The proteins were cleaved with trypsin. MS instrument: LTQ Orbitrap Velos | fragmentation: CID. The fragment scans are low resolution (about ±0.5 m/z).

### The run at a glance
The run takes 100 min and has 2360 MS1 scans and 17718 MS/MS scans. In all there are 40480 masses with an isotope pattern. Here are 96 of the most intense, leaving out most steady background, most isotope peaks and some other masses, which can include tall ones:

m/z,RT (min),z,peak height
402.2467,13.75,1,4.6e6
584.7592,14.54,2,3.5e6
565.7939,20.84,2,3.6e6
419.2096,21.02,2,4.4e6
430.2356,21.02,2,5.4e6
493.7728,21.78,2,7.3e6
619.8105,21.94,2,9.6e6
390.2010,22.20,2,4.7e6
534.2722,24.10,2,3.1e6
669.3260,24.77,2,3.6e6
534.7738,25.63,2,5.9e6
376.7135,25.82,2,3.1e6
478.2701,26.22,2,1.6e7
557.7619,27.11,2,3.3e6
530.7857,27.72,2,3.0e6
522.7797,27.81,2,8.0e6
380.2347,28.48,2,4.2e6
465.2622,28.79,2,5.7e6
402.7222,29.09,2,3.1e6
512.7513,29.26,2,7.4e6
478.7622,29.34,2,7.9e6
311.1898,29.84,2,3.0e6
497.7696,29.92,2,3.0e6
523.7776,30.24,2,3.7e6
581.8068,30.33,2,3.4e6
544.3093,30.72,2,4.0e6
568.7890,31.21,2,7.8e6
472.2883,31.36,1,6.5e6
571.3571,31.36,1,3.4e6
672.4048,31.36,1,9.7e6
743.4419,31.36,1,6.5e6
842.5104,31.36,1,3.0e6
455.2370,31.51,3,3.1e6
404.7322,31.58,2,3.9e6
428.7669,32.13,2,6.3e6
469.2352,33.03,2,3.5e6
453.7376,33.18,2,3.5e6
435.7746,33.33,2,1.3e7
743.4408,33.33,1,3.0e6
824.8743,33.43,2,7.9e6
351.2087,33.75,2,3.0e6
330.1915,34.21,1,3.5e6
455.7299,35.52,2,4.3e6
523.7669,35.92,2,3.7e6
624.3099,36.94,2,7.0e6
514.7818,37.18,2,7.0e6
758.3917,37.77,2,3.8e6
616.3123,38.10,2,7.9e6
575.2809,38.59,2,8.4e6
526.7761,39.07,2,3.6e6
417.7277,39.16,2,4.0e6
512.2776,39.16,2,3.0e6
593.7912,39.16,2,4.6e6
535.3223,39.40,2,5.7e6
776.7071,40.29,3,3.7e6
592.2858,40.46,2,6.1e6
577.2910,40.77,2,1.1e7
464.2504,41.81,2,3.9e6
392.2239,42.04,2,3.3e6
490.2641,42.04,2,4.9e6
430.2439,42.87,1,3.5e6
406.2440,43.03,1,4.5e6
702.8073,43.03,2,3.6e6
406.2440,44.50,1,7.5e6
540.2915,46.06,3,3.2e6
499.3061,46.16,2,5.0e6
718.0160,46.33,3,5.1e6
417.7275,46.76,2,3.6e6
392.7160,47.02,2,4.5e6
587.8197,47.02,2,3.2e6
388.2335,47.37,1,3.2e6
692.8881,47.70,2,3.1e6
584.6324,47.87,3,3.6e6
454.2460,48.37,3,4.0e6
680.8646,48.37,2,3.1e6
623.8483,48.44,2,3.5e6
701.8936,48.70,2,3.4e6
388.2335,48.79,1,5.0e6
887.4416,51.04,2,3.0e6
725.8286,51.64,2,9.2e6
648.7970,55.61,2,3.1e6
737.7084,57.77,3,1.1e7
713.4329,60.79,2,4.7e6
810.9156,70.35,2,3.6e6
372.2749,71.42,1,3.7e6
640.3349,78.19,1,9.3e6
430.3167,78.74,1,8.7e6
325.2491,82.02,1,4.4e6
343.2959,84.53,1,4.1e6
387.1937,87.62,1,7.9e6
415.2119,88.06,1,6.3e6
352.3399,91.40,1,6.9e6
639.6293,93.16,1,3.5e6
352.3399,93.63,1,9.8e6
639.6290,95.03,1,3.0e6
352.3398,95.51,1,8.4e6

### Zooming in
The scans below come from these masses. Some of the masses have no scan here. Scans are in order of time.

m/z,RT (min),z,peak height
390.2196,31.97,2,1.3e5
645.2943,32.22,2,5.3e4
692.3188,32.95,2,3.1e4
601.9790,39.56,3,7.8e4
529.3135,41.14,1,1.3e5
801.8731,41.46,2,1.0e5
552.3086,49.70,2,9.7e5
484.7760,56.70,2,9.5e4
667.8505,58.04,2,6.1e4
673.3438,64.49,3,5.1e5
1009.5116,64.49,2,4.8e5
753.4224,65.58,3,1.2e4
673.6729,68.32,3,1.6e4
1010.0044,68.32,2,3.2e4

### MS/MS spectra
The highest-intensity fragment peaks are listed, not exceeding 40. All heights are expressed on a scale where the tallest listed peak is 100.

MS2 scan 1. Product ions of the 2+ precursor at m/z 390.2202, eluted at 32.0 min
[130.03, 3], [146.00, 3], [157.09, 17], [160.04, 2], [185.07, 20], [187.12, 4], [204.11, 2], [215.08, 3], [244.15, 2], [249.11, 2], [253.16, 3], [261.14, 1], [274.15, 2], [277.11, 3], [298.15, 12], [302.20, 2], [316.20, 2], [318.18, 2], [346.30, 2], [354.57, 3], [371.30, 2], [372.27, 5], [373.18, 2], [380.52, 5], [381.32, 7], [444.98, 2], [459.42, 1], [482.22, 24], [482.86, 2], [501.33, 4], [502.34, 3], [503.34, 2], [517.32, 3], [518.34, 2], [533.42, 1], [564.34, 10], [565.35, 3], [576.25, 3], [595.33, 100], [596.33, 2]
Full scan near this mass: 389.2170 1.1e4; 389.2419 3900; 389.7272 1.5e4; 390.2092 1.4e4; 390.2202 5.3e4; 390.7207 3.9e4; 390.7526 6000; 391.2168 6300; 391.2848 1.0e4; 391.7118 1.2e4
Best match: ALIYDGK (0.55)
Peak labels:
[130.03, 3] "y1-NH3", [146.00, 3] "?", [157.09, 17] "a2", [160.04, 2] "?", [185.07, 20] "b2", [187.12, 4] "y2-NH3", [204.11, 2] "y2", [215.08, 3] "?", [244.15, 2] "?", [249.11, 2] "?", [253.16, 3] "?", [261.14, 1] "?", [274.15, 2] "?", [277.11, 3] "?", [298.15, 12] "b3", [302.20, 2] "?", [316.20, 2] "?", [318.18, 2] "?", [346.30, 2] "?", [354.57, 3] "?", [371.30, 2] "?", [372.27, 5] "?", [373.18, 2] "?", [380.52, 5] "?", [381.32, 7] "precursor-H2O++", [444.98, 2] "?", [459.42, 1] "?", [482.22, 24] "y4", [482.86, 2] "?", [501.33, 4] "?", [502.34, 3] "?", [503.34, 2] "?", [517.32, 3] "?", [518.34, 2] "?", [533.42, 1] "?", [564.34, 10] "?", [565.35, 3] "?", [576.25, 3] "b5", [595.33, 100] "y5", [596.33, 2] "y5 13C"

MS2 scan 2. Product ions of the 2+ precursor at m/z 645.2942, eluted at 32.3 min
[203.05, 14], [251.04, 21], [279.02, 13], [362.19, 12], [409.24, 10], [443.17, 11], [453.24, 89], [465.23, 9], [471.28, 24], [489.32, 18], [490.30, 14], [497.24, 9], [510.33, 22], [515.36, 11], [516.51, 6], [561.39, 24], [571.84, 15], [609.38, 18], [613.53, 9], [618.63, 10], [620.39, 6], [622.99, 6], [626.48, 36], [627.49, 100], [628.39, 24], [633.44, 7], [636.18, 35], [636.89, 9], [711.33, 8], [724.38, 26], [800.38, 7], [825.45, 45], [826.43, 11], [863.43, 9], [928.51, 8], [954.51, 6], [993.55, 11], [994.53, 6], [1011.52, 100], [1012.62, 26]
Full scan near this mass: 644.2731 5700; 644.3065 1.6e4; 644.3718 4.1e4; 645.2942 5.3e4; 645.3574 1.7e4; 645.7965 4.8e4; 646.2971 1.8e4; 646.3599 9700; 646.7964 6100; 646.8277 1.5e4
Best match: FMGETYAQSQK (0.99)
Peak labels:
[203.05, 14] "?", [251.04, 21] "a2", [279.02, 13] "b2", [362.19, 12] "y3", [409.24, 10] "?", [443.17, 11] "?", [453.24, 89] "?", [465.23, 9] "b4", [471.28, 24] "?", [489.32, 18] "?", [490.30, 14] "y4", [497.24, 9] "y9-H2O++", [510.33, 22] "?", [515.36, 11] "?", [516.51, 6] "?", [561.39, 24] "y5", [571.84, 15] "y10++", [609.38, 18] "?", [613.53, 9] "?", [618.63, 10] "?", [620.39, 6] "?", [622.99, 6] "?", [626.48, 36] "?", [627.49, 100] "?", [628.39, 24] "?", [633.44, 7] "?", [636.18, 35] "precursor-H2O++", [636.89, 9] "?", [711.33, 8] "b6-H2O", [724.38, 26] "y6", [800.38, 7] "b7", [825.45, 45] "y7", [826.43, 11] "y7 13C", [863.43, 9] "?", [928.51, 8] "b8", [954.51, 6] "y8", [993.55, 11] "y9-H2O", [994.53, 6] "?", [1011.52, 100] "y9", [1012.62, 26] "y9 13C"

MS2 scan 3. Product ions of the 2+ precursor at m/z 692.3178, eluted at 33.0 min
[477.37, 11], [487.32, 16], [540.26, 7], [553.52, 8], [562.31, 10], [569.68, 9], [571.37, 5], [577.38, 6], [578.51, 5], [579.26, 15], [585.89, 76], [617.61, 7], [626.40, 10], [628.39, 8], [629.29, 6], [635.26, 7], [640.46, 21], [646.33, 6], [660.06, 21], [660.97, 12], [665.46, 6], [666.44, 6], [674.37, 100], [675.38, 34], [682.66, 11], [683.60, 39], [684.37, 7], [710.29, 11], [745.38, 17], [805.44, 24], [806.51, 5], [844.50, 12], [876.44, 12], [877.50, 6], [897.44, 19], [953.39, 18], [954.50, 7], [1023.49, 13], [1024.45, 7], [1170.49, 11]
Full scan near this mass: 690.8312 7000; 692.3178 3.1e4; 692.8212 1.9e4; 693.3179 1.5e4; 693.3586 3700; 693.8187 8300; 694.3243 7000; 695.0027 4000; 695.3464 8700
Best match: NVM(ox)M(ox)AMPTTIDK (0.99)
Peak labels:
[477.37, 11] "?", [487.32, 16] "?", [540.26, 7] "?", [553.52, 8] "?", [562.31, 10] "b5-NH3", [569.68, 9] "?", [571.37, 5] "?", [577.38, 6] "y5", [578.51, 5] "?", [579.26, 15] "b5", [585.89, 76] "y10++", [617.61, 7] "?", [626.40, 10] "y11-H2O++", [628.39, 8] "?", [629.29, 6] "?", [635.26, 7] "y11++", [640.46, 21] "?", [646.33, 6] "?", [660.06, 21] "?", [660.97, 12] "?", [665.46, 6] "?", [666.44, 6] "?", [674.37, 100] "y6", [675.38, 34] "y6 13C", [682.66, 11] "?", [683.60, 39] "precursor-H2O++", [684.37, 7] "?", [710.29, 11] "b6", [745.38, 17] "?", [805.44, 24] "y7", [806.51, 5] "y7 13C", [844.50, 12] "?", [876.44, 12] "y8", [877.50, 6] "y8 13C", [897.44, 19] "?", [953.39, 18] "?", [954.50, 7] "?", [1023.49, 13] "y9", [1024.45, 7] "y9 13C", [1170.49, 11] "y10"

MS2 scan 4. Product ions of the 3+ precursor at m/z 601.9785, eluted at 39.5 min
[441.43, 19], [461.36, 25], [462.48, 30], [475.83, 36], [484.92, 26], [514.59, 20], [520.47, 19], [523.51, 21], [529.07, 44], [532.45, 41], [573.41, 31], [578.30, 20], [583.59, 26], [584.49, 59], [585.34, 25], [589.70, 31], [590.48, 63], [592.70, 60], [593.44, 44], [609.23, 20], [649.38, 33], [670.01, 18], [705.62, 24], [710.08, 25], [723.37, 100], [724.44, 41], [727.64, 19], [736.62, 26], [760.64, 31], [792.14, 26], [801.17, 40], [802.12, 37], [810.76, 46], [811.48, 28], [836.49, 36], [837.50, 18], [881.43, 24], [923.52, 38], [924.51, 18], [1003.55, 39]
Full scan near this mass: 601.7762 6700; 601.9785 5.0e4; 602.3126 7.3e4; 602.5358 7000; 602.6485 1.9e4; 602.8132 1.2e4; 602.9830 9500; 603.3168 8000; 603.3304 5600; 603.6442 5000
Best match: ISHISTGGGASLNYLEGK (0.99)
Peak labels:
[441.43, 19] "b10++", [461.36, 25] "?", [462.48, 30] "y8++", [475.83, 36] "?", [484.92, 26] "b11++", [514.59, 20] "?", [520.47, 19] "?", [523.51, 21] "?", [529.07, 44] "?", [532.45, 41] "?", [573.41, 31] "?", [578.30, 20] "?", [583.59, 26] "y12++", [584.49, 59] "?", [585.34, 25] "?", [589.70, 31] "?", [590.48, 63] "?", [592.70, 60] "?", [593.44, 44] "?", [609.23, 20] "y5", [649.38, 33] "?", [670.01, 18] "?", [705.62, 24] "?", [710.08, 25] "?", [723.37, 100] "y6", [724.44, 41] "y6 13C", [727.64, 19] "b15-H2O++", [736.62, 26] "b15++", [760.64, 31] "?", [792.14, 26] "b16-H2O++", [801.17, 40] "b16++", [802.12, 37] "?", [810.76, 46] "?", [811.48, 28] "?", [836.49, 36] "y7", [837.50, 18] "y7 13C", [881.43, 24] "b10", [923.52, 38] "y8", [924.51, 18] "y8 13C", [1003.55, 39] "?"

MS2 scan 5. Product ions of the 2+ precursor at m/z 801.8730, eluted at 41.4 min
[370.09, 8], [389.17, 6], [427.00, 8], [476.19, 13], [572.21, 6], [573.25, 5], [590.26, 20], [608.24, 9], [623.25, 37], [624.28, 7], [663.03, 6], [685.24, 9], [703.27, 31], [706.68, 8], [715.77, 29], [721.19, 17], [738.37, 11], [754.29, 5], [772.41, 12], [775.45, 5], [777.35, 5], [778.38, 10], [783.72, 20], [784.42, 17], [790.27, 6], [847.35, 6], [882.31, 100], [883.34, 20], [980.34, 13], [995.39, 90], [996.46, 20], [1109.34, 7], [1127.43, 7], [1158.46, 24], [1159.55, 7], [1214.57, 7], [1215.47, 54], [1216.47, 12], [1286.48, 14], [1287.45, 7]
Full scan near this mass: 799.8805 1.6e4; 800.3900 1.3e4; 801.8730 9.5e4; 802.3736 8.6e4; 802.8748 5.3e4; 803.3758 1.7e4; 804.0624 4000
Best match: TAGSAGYLSGDFSNQK (0.99)
Peak labels:
[370.09, 8] "b5-H2O", [389.17, 6] "y3", [427.00, 8] "b6-H2O", [476.19, 13] "y4", [572.21, 6] "?", [573.25, 5] "?", [590.26, 20] "b7-H2O", [608.24, 9] "b7 or y11++", [623.25, 37] "y5", [624.28, 7] "y5 13C", [663.03, 6] "?", [685.24, 9] "?", [703.27, 31] "b8-H2O", [706.68, 8] "?", [715.77, 29] "y14++", [721.19, 17] "b8 or y6-NH3", [738.37, 11] "y6", [754.29, 5] "?", [772.41, 12] "?", [775.45, 5] "?", [777.35, 5] "y7-H2O", [778.38, 10] "?", [783.72, 20] "?", [784.42, 17] "?", [790.27, 6] "b9-H2O", [847.35, 6] "b10-H2O", [882.31, 100] "y8", [883.34, 20] "y8 13C", [980.34, 13] "b11", [995.39, 90] "y9", [996.46, 20] "y9 13C", [1109.34, 7] "b12-H2O", [1127.43, 7] "b12", [1158.46, 24] "y10", [1159.55, 7] "y10 13C", [1214.57, 7] "b13", [1215.47, 54] "y11", [1216.47, 12] "y11 13C", [1286.48, 14] "y12", [1287.45, 7] "y12 13C"

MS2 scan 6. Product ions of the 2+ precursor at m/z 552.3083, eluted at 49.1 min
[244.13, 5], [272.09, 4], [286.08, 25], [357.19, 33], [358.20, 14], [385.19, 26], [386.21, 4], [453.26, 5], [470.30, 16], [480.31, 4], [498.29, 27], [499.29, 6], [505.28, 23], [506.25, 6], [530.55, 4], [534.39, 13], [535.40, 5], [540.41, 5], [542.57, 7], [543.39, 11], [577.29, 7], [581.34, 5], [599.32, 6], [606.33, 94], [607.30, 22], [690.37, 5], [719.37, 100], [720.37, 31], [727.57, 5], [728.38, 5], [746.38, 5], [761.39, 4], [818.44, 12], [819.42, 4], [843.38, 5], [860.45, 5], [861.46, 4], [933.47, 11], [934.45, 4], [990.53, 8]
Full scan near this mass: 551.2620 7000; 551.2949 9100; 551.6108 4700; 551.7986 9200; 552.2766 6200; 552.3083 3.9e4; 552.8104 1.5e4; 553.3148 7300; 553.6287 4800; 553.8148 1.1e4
Best match: LGDVITFNPK (0.99)
Peak labels:
[244.13, 5] "y2", [272.09, 4] "?", [286.08, 25] "b3", [357.19, 33] "a4", [358.20, 14] "y3", [385.19, 26] "b4", [386.21, 4] "b4 13C", [453.26, 5] "?", [470.30, 16] "a5", [480.31, 4] "b5-H2O", [498.29, 27] "b5", [499.29, 6] "b5 13C", [505.28, 23] "y4", [506.25, 6] "y4 13C", [530.55, 4] "?", [534.39, 13] "?", [535.40, 5] "?", [540.41, 5] "?", [542.57, 7] "?", [543.39, 11] "precursor-H2O++", [577.29, 7] "?", [581.34, 5] "b6-H2O", [599.32, 6] "b6", [606.33, 94] "y5", [607.30, 22] "y5 13C", [690.37, 5] "?", [719.37, 100] "y6", [720.37, 31] "y6 13C", [727.57, 5] "?", [728.38, 5] "b7-H2O", [746.38, 5] "b7", [761.39, 4] "?", [818.44, 12] "y7", [819.42, 4] "y7 13C", [843.38, 5] "b8-NH3", [860.45, 5] "b8", [861.46, 4] "?", [933.47, 11] "y8", [934.45, 4] "y8 13C", [990.53, 8] "y9"

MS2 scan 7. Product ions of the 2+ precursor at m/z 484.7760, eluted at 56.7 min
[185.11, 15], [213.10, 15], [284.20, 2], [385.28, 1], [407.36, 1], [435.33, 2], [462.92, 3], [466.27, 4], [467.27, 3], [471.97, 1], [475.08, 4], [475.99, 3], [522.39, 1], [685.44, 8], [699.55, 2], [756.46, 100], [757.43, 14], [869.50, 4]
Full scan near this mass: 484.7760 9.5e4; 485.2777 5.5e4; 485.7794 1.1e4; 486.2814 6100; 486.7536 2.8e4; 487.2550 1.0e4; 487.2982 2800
Best match: VIAYDIFK (0.99)
Peak labels:
[185.11, 15] "a2", [213.10, 15] "b2", [284.20, 2] "?", [385.28, 1] "?", [407.36, 1] "y3", [435.33, 2] "?", [462.92, 3] "?", [466.27, 4] "?", [467.27, 3] "?", [471.97, 1] "?", [475.08, 4] "?", [475.99, 3] "?", [522.39, 1] "y4", [685.44, 8] "y5", [699.55, 2] "?", [756.46, 100] "y6", [757.43, 14] "y6 13C", [869.50, 4] "y7"

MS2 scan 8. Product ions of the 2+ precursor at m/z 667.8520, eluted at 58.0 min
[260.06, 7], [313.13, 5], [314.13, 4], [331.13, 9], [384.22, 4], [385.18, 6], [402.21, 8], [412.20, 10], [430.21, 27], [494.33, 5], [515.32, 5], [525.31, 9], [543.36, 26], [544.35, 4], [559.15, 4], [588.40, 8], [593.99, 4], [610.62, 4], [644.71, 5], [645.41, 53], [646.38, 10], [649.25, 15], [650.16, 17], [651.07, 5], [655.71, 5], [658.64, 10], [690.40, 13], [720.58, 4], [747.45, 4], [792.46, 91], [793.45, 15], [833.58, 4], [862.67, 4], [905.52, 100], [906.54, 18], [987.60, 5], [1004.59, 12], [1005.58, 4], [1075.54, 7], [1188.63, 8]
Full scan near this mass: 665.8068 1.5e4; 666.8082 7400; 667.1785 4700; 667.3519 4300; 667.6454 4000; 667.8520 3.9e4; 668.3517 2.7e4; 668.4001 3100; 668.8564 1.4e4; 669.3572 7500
Best match: SGDAVIFGNDVLK (0.99)
Peak labels:
[260.06, 7] "b3", [313.13, 5] "b4-H2O", [314.13, 4] "?", [331.13, 9] "b4", [384.22, 4] "?", [385.18, 6] "?", [402.21, 8] "a5", [412.20, 10] "b5-H2O", [430.21, 27] "b5", [494.33, 5] "?", [515.32, 5] "a6", [525.31, 9] "b6-H2O", [543.36, 26] "b6", [544.35, 4] "b6 13C", [559.15, 4] "?", [588.40, 8] "y5", [593.99, 4] "?", [610.62, 4] "?", [644.71, 5] "?", [645.41, 53] "y6", [646.38, 10] "y6 13C", [649.25, 15] "?", [650.16, 17] "?", [651.07, 5] "?", [655.71, 5] "?", [658.64, 10] "precursor-H2O++", [690.40, 13] "b7", [720.58, 4] "?", [747.45, 4] "b8", [792.46, 91] "y7", [793.45, 15] "y7 13C", [833.58, 4] "?", [862.67, 4] "?", [905.52, 100] "y8", [906.54, 18] "y8 13C", [987.60, 5] "y9-NH3", [1004.59, 12] "y9", [1005.58, 4] "y9 13C", [1075.54, 7] "?", [1188.63, 8] "b12"

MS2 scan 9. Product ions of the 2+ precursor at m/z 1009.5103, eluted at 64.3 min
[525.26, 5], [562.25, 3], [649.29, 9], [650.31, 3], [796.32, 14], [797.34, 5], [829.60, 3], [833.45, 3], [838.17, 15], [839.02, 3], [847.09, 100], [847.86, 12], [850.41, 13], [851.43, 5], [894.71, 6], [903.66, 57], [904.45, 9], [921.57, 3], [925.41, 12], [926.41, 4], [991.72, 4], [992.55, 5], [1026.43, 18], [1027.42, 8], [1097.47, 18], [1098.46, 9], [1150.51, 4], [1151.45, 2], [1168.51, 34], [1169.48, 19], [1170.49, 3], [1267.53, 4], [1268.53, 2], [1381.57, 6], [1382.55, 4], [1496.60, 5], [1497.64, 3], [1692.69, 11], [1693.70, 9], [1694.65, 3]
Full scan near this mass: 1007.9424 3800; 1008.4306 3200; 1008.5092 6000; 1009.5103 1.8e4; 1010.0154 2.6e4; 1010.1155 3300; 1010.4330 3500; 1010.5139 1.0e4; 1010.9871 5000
Best match: IVLPVDNVAATEFSNDASR (0.99)
Peak labels:
[525.26, 5] "?", [562.25, 3] "y5", [649.29, 9] "y6", [650.31, 3] "y6 13C", [796.32, 14] "y7", [797.34, 5] "y7 13C", [829.60, 3] "?", [833.45, 3] "b8-NH3", [838.17, 15] "?", [839.02, 3] "?", [847.09, 100] "y16++", [847.86, 12] "?", [850.41, 13] "b8", [851.43, 5] "b8 13C", [894.71, 6] "?", [903.66, 57] "y17++", [904.45, 9] "?", [921.57, 3] "b9", [925.41, 12] "y8", [926.41, 4] "y8 13C", [991.72, 4] "?", [992.55, 5] "b10", [1026.43, 18] "y9", [1027.42, 8] "y9 13C", [1097.47, 18] "y10", [1098.46, 9] "y10 13C", [1150.51, 4] "y11-H2O", [1151.45, 2] "?", [1168.51, 34] "y11", [1169.48, 19] "y11 13C", [1170.49, 3] "?", [1267.53, 4] "y12", [1268.53, 2] "y12 13C", [1381.57, 6] "y13", [1382.55, 4] "y13 13C", [1496.60, 5] "y14", [1497.64, 3] "y14 13C", [1692.69, 11] "y16", [1693.70, 9] "y16 13C", [1694.65, 3] "?"

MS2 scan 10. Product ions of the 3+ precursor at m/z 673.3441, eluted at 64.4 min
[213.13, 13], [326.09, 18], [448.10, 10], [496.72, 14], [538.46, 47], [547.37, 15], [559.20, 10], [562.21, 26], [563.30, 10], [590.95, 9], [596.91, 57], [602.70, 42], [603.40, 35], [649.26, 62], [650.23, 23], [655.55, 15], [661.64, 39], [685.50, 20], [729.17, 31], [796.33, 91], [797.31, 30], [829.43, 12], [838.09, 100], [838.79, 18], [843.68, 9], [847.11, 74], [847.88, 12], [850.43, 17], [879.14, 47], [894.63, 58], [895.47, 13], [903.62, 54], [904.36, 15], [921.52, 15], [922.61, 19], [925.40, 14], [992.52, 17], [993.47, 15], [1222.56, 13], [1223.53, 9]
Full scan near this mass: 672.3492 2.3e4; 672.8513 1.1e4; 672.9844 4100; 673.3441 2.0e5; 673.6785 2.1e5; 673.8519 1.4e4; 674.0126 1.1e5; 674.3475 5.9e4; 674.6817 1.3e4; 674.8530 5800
The same neutral mass as scan 9, at another charge and at about the same time. Recurring here: scan 9's b9, b10, y5, y6, y7, y8, y16++ and y17++.
Best match: IVLPVDNVAATEFSNDASR (0.99)
Peak labels:
[213.13, 13] "b2", [326.09, 18] "b3", [448.10, 10] "y4", [496.72, 14] "b10++", [538.46, 47] "b11-H2O++", [547.37, 15] "b11++", [559.20, 10] "?", [562.21, 26] "y5", [563.30, 10] "y5 13C", [590.95, 9] "?", [596.91, 57] "?", [602.70, 42] "b12-H2O++", [603.40, 35] "?", [649.26, 62] "y6", [650.23, 23] "y6 13C", [655.55, 15] "?", [661.64, 39] "?", [685.50, 20] "b13++", [729.17, 31] "b14++", [796.33, 91] "y7", [797.31, 30] "y7 13C", [829.43, 12] "?", [838.09, 100] "?", [838.79, 18] "?", [843.68, 9] "b16++", [847.11, 74] "y16++", [847.88, 12] "?", [850.43, 17] "b8", [879.14, 47] "b17++", [894.63, 58] "?", [895.47, 13] "?", [903.62, 54] "y17++", [904.36, 15] "?", [921.52, 15] "b9", [922.61, 19] "b18++", [925.40, 14] "y8", [992.52, 17] "b10", [993.47, 15] "?", [1222.56, 13] "b12", [1223.53, 9] "b12 13C"

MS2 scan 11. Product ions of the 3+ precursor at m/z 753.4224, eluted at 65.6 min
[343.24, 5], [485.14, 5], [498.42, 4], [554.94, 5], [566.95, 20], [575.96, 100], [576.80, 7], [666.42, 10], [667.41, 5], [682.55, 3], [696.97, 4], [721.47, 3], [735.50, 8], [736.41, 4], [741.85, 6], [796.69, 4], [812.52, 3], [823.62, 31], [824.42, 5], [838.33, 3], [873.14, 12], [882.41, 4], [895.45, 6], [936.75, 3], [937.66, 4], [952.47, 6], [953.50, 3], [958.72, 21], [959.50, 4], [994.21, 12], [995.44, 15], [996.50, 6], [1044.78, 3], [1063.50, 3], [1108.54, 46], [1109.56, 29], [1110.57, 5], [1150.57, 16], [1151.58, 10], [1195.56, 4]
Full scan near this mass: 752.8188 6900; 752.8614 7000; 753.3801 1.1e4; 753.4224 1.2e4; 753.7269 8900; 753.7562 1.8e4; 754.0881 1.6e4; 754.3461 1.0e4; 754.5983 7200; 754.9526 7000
Best match: ALDKPEIDLIPTGGGDPIIAPR (0.90)
Peak labels:
[343.24, 5] "y3", [485.14, 5] "?", [498.42, 4] "b9++", [554.94, 5] "b10++", [566.95, 20] "y12-H2O++", [575.96, 100] "y12++", [576.80, 7] "?", [666.42, 10] "y6", [667.41, 5] "y6 13C", [682.55, 3] "b13++", [696.97, 4] "?", [721.47, 3] "?", [735.50, 8] "?", [736.41, 4] "?", [741.85, 6] "?", [796.69, 4] "?", [812.52, 3] "?", [823.62, 31] "?", [824.42, 5] "?", [838.33, 3] "y8", [873.14, 12] "?", [882.41, 4] "b8", [895.45, 6] "y9", [936.75, 3] "?", [937.66, 4] "?", [952.47, 6] "y10", [953.50, 3] "y10 13C", [958.72, 21] "b19++", [959.50, 4] "?", [994.21, 12] "b20++", [995.44, 15] "b9", [996.50, 6] "b9 13C", [1044.78, 3] "?", [1063.50, 3] "?", [1108.54, 46] "b10", [1109.56, 29] "b10 13C", [1110.57, 5] "?", [1150.57, 16] "y12", [1151.58, 10] "y12 13C", [1195.56, 4] "?"

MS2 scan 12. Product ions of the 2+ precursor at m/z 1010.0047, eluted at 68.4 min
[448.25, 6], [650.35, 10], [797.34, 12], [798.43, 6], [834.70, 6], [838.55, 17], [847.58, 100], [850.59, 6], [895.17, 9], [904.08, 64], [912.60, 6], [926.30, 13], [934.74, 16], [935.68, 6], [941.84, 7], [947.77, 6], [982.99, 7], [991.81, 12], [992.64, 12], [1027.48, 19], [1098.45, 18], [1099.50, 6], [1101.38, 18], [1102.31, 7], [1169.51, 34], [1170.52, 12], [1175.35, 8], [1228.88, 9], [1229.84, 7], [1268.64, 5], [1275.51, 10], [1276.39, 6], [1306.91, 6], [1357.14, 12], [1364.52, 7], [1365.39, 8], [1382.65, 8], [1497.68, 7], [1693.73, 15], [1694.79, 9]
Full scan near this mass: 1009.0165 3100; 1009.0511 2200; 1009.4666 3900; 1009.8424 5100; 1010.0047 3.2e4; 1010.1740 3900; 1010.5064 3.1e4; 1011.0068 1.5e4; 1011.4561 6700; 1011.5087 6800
Against scan 10, the neutral mass is about 0.98 Da heavier. Recurring here: scan 10's b8, y4, y16++ and y17++.
Best match: IVLPVDNVAATEFSN(deam)DASR (0.95)
Peak labels:
[448.25, 6] "y4", [650.35, 10] "y6", [797.34, 12] "y7", [798.43, 6] "y7 13C", [834.70, 6] "?", [838.55, 17] "y16-H2O++", [847.58, 100] "y16++", [850.59, 6] "b8", [895.17, 9] "y17-H2O++", [904.08, 64] "y17++", [912.60, 6] "?", [926.30, 13] "y8", [934.74, 16] "?", [935.68, 6] "?", [941.84, 7] "?", [947.77, 6] "?", [982.99, 7] "?", [991.81, 12] "?", [992.64, 12] "?", [1027.48, 19] "y9", [1098.45, 18] "y10", [1099.50, 6] "y10 13C", [1101.38, 18] "?", [1102.31, 7] "?", [1169.51, 34] "y11", [1170.52, 12] "y11 13C", [1175.35, 8] "?", [1228.88, 9] "?", [1229.84, 7] "?", [1268.64, 5] "y12", [1275.51, 10] "?", [1276.39, 6] "?", [1306.91, 6] "?", [1357.14, 12] "?", [1364.52, 7] "y13-H2O", [1365.39, 8] "?", [1382.65, 8] "y13", [1497.68, 7] "y14", [1693.73, 15] "y16", [1694.79, 9] "y16 13C"

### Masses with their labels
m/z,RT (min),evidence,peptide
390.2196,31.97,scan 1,ALIYDGK (uncertain)
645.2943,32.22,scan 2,FMGETYAQSQK
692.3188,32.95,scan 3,NVM(ox)M(ox)AMPTTIDK
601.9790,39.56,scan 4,ISHISTGGGASLNYLEGK
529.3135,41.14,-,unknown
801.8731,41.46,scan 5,TAGSAGYLSGDFSNQK
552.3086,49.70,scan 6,LGDVITFNPK
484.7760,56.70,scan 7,VIAYDIFK
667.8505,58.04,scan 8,SGDAVIFGNDVLK
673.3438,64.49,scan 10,IVLPVDNVAATEFSNDASR
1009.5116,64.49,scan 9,IVLPVDNVAATEFSNDASR
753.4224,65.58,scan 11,ALDKPEIDLIPTGGGDPIIAPR
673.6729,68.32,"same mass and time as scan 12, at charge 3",IVLPVDNVAATEFSN(deam)DASR
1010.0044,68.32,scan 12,IVLPVDNVAATEFSN(deam)DASR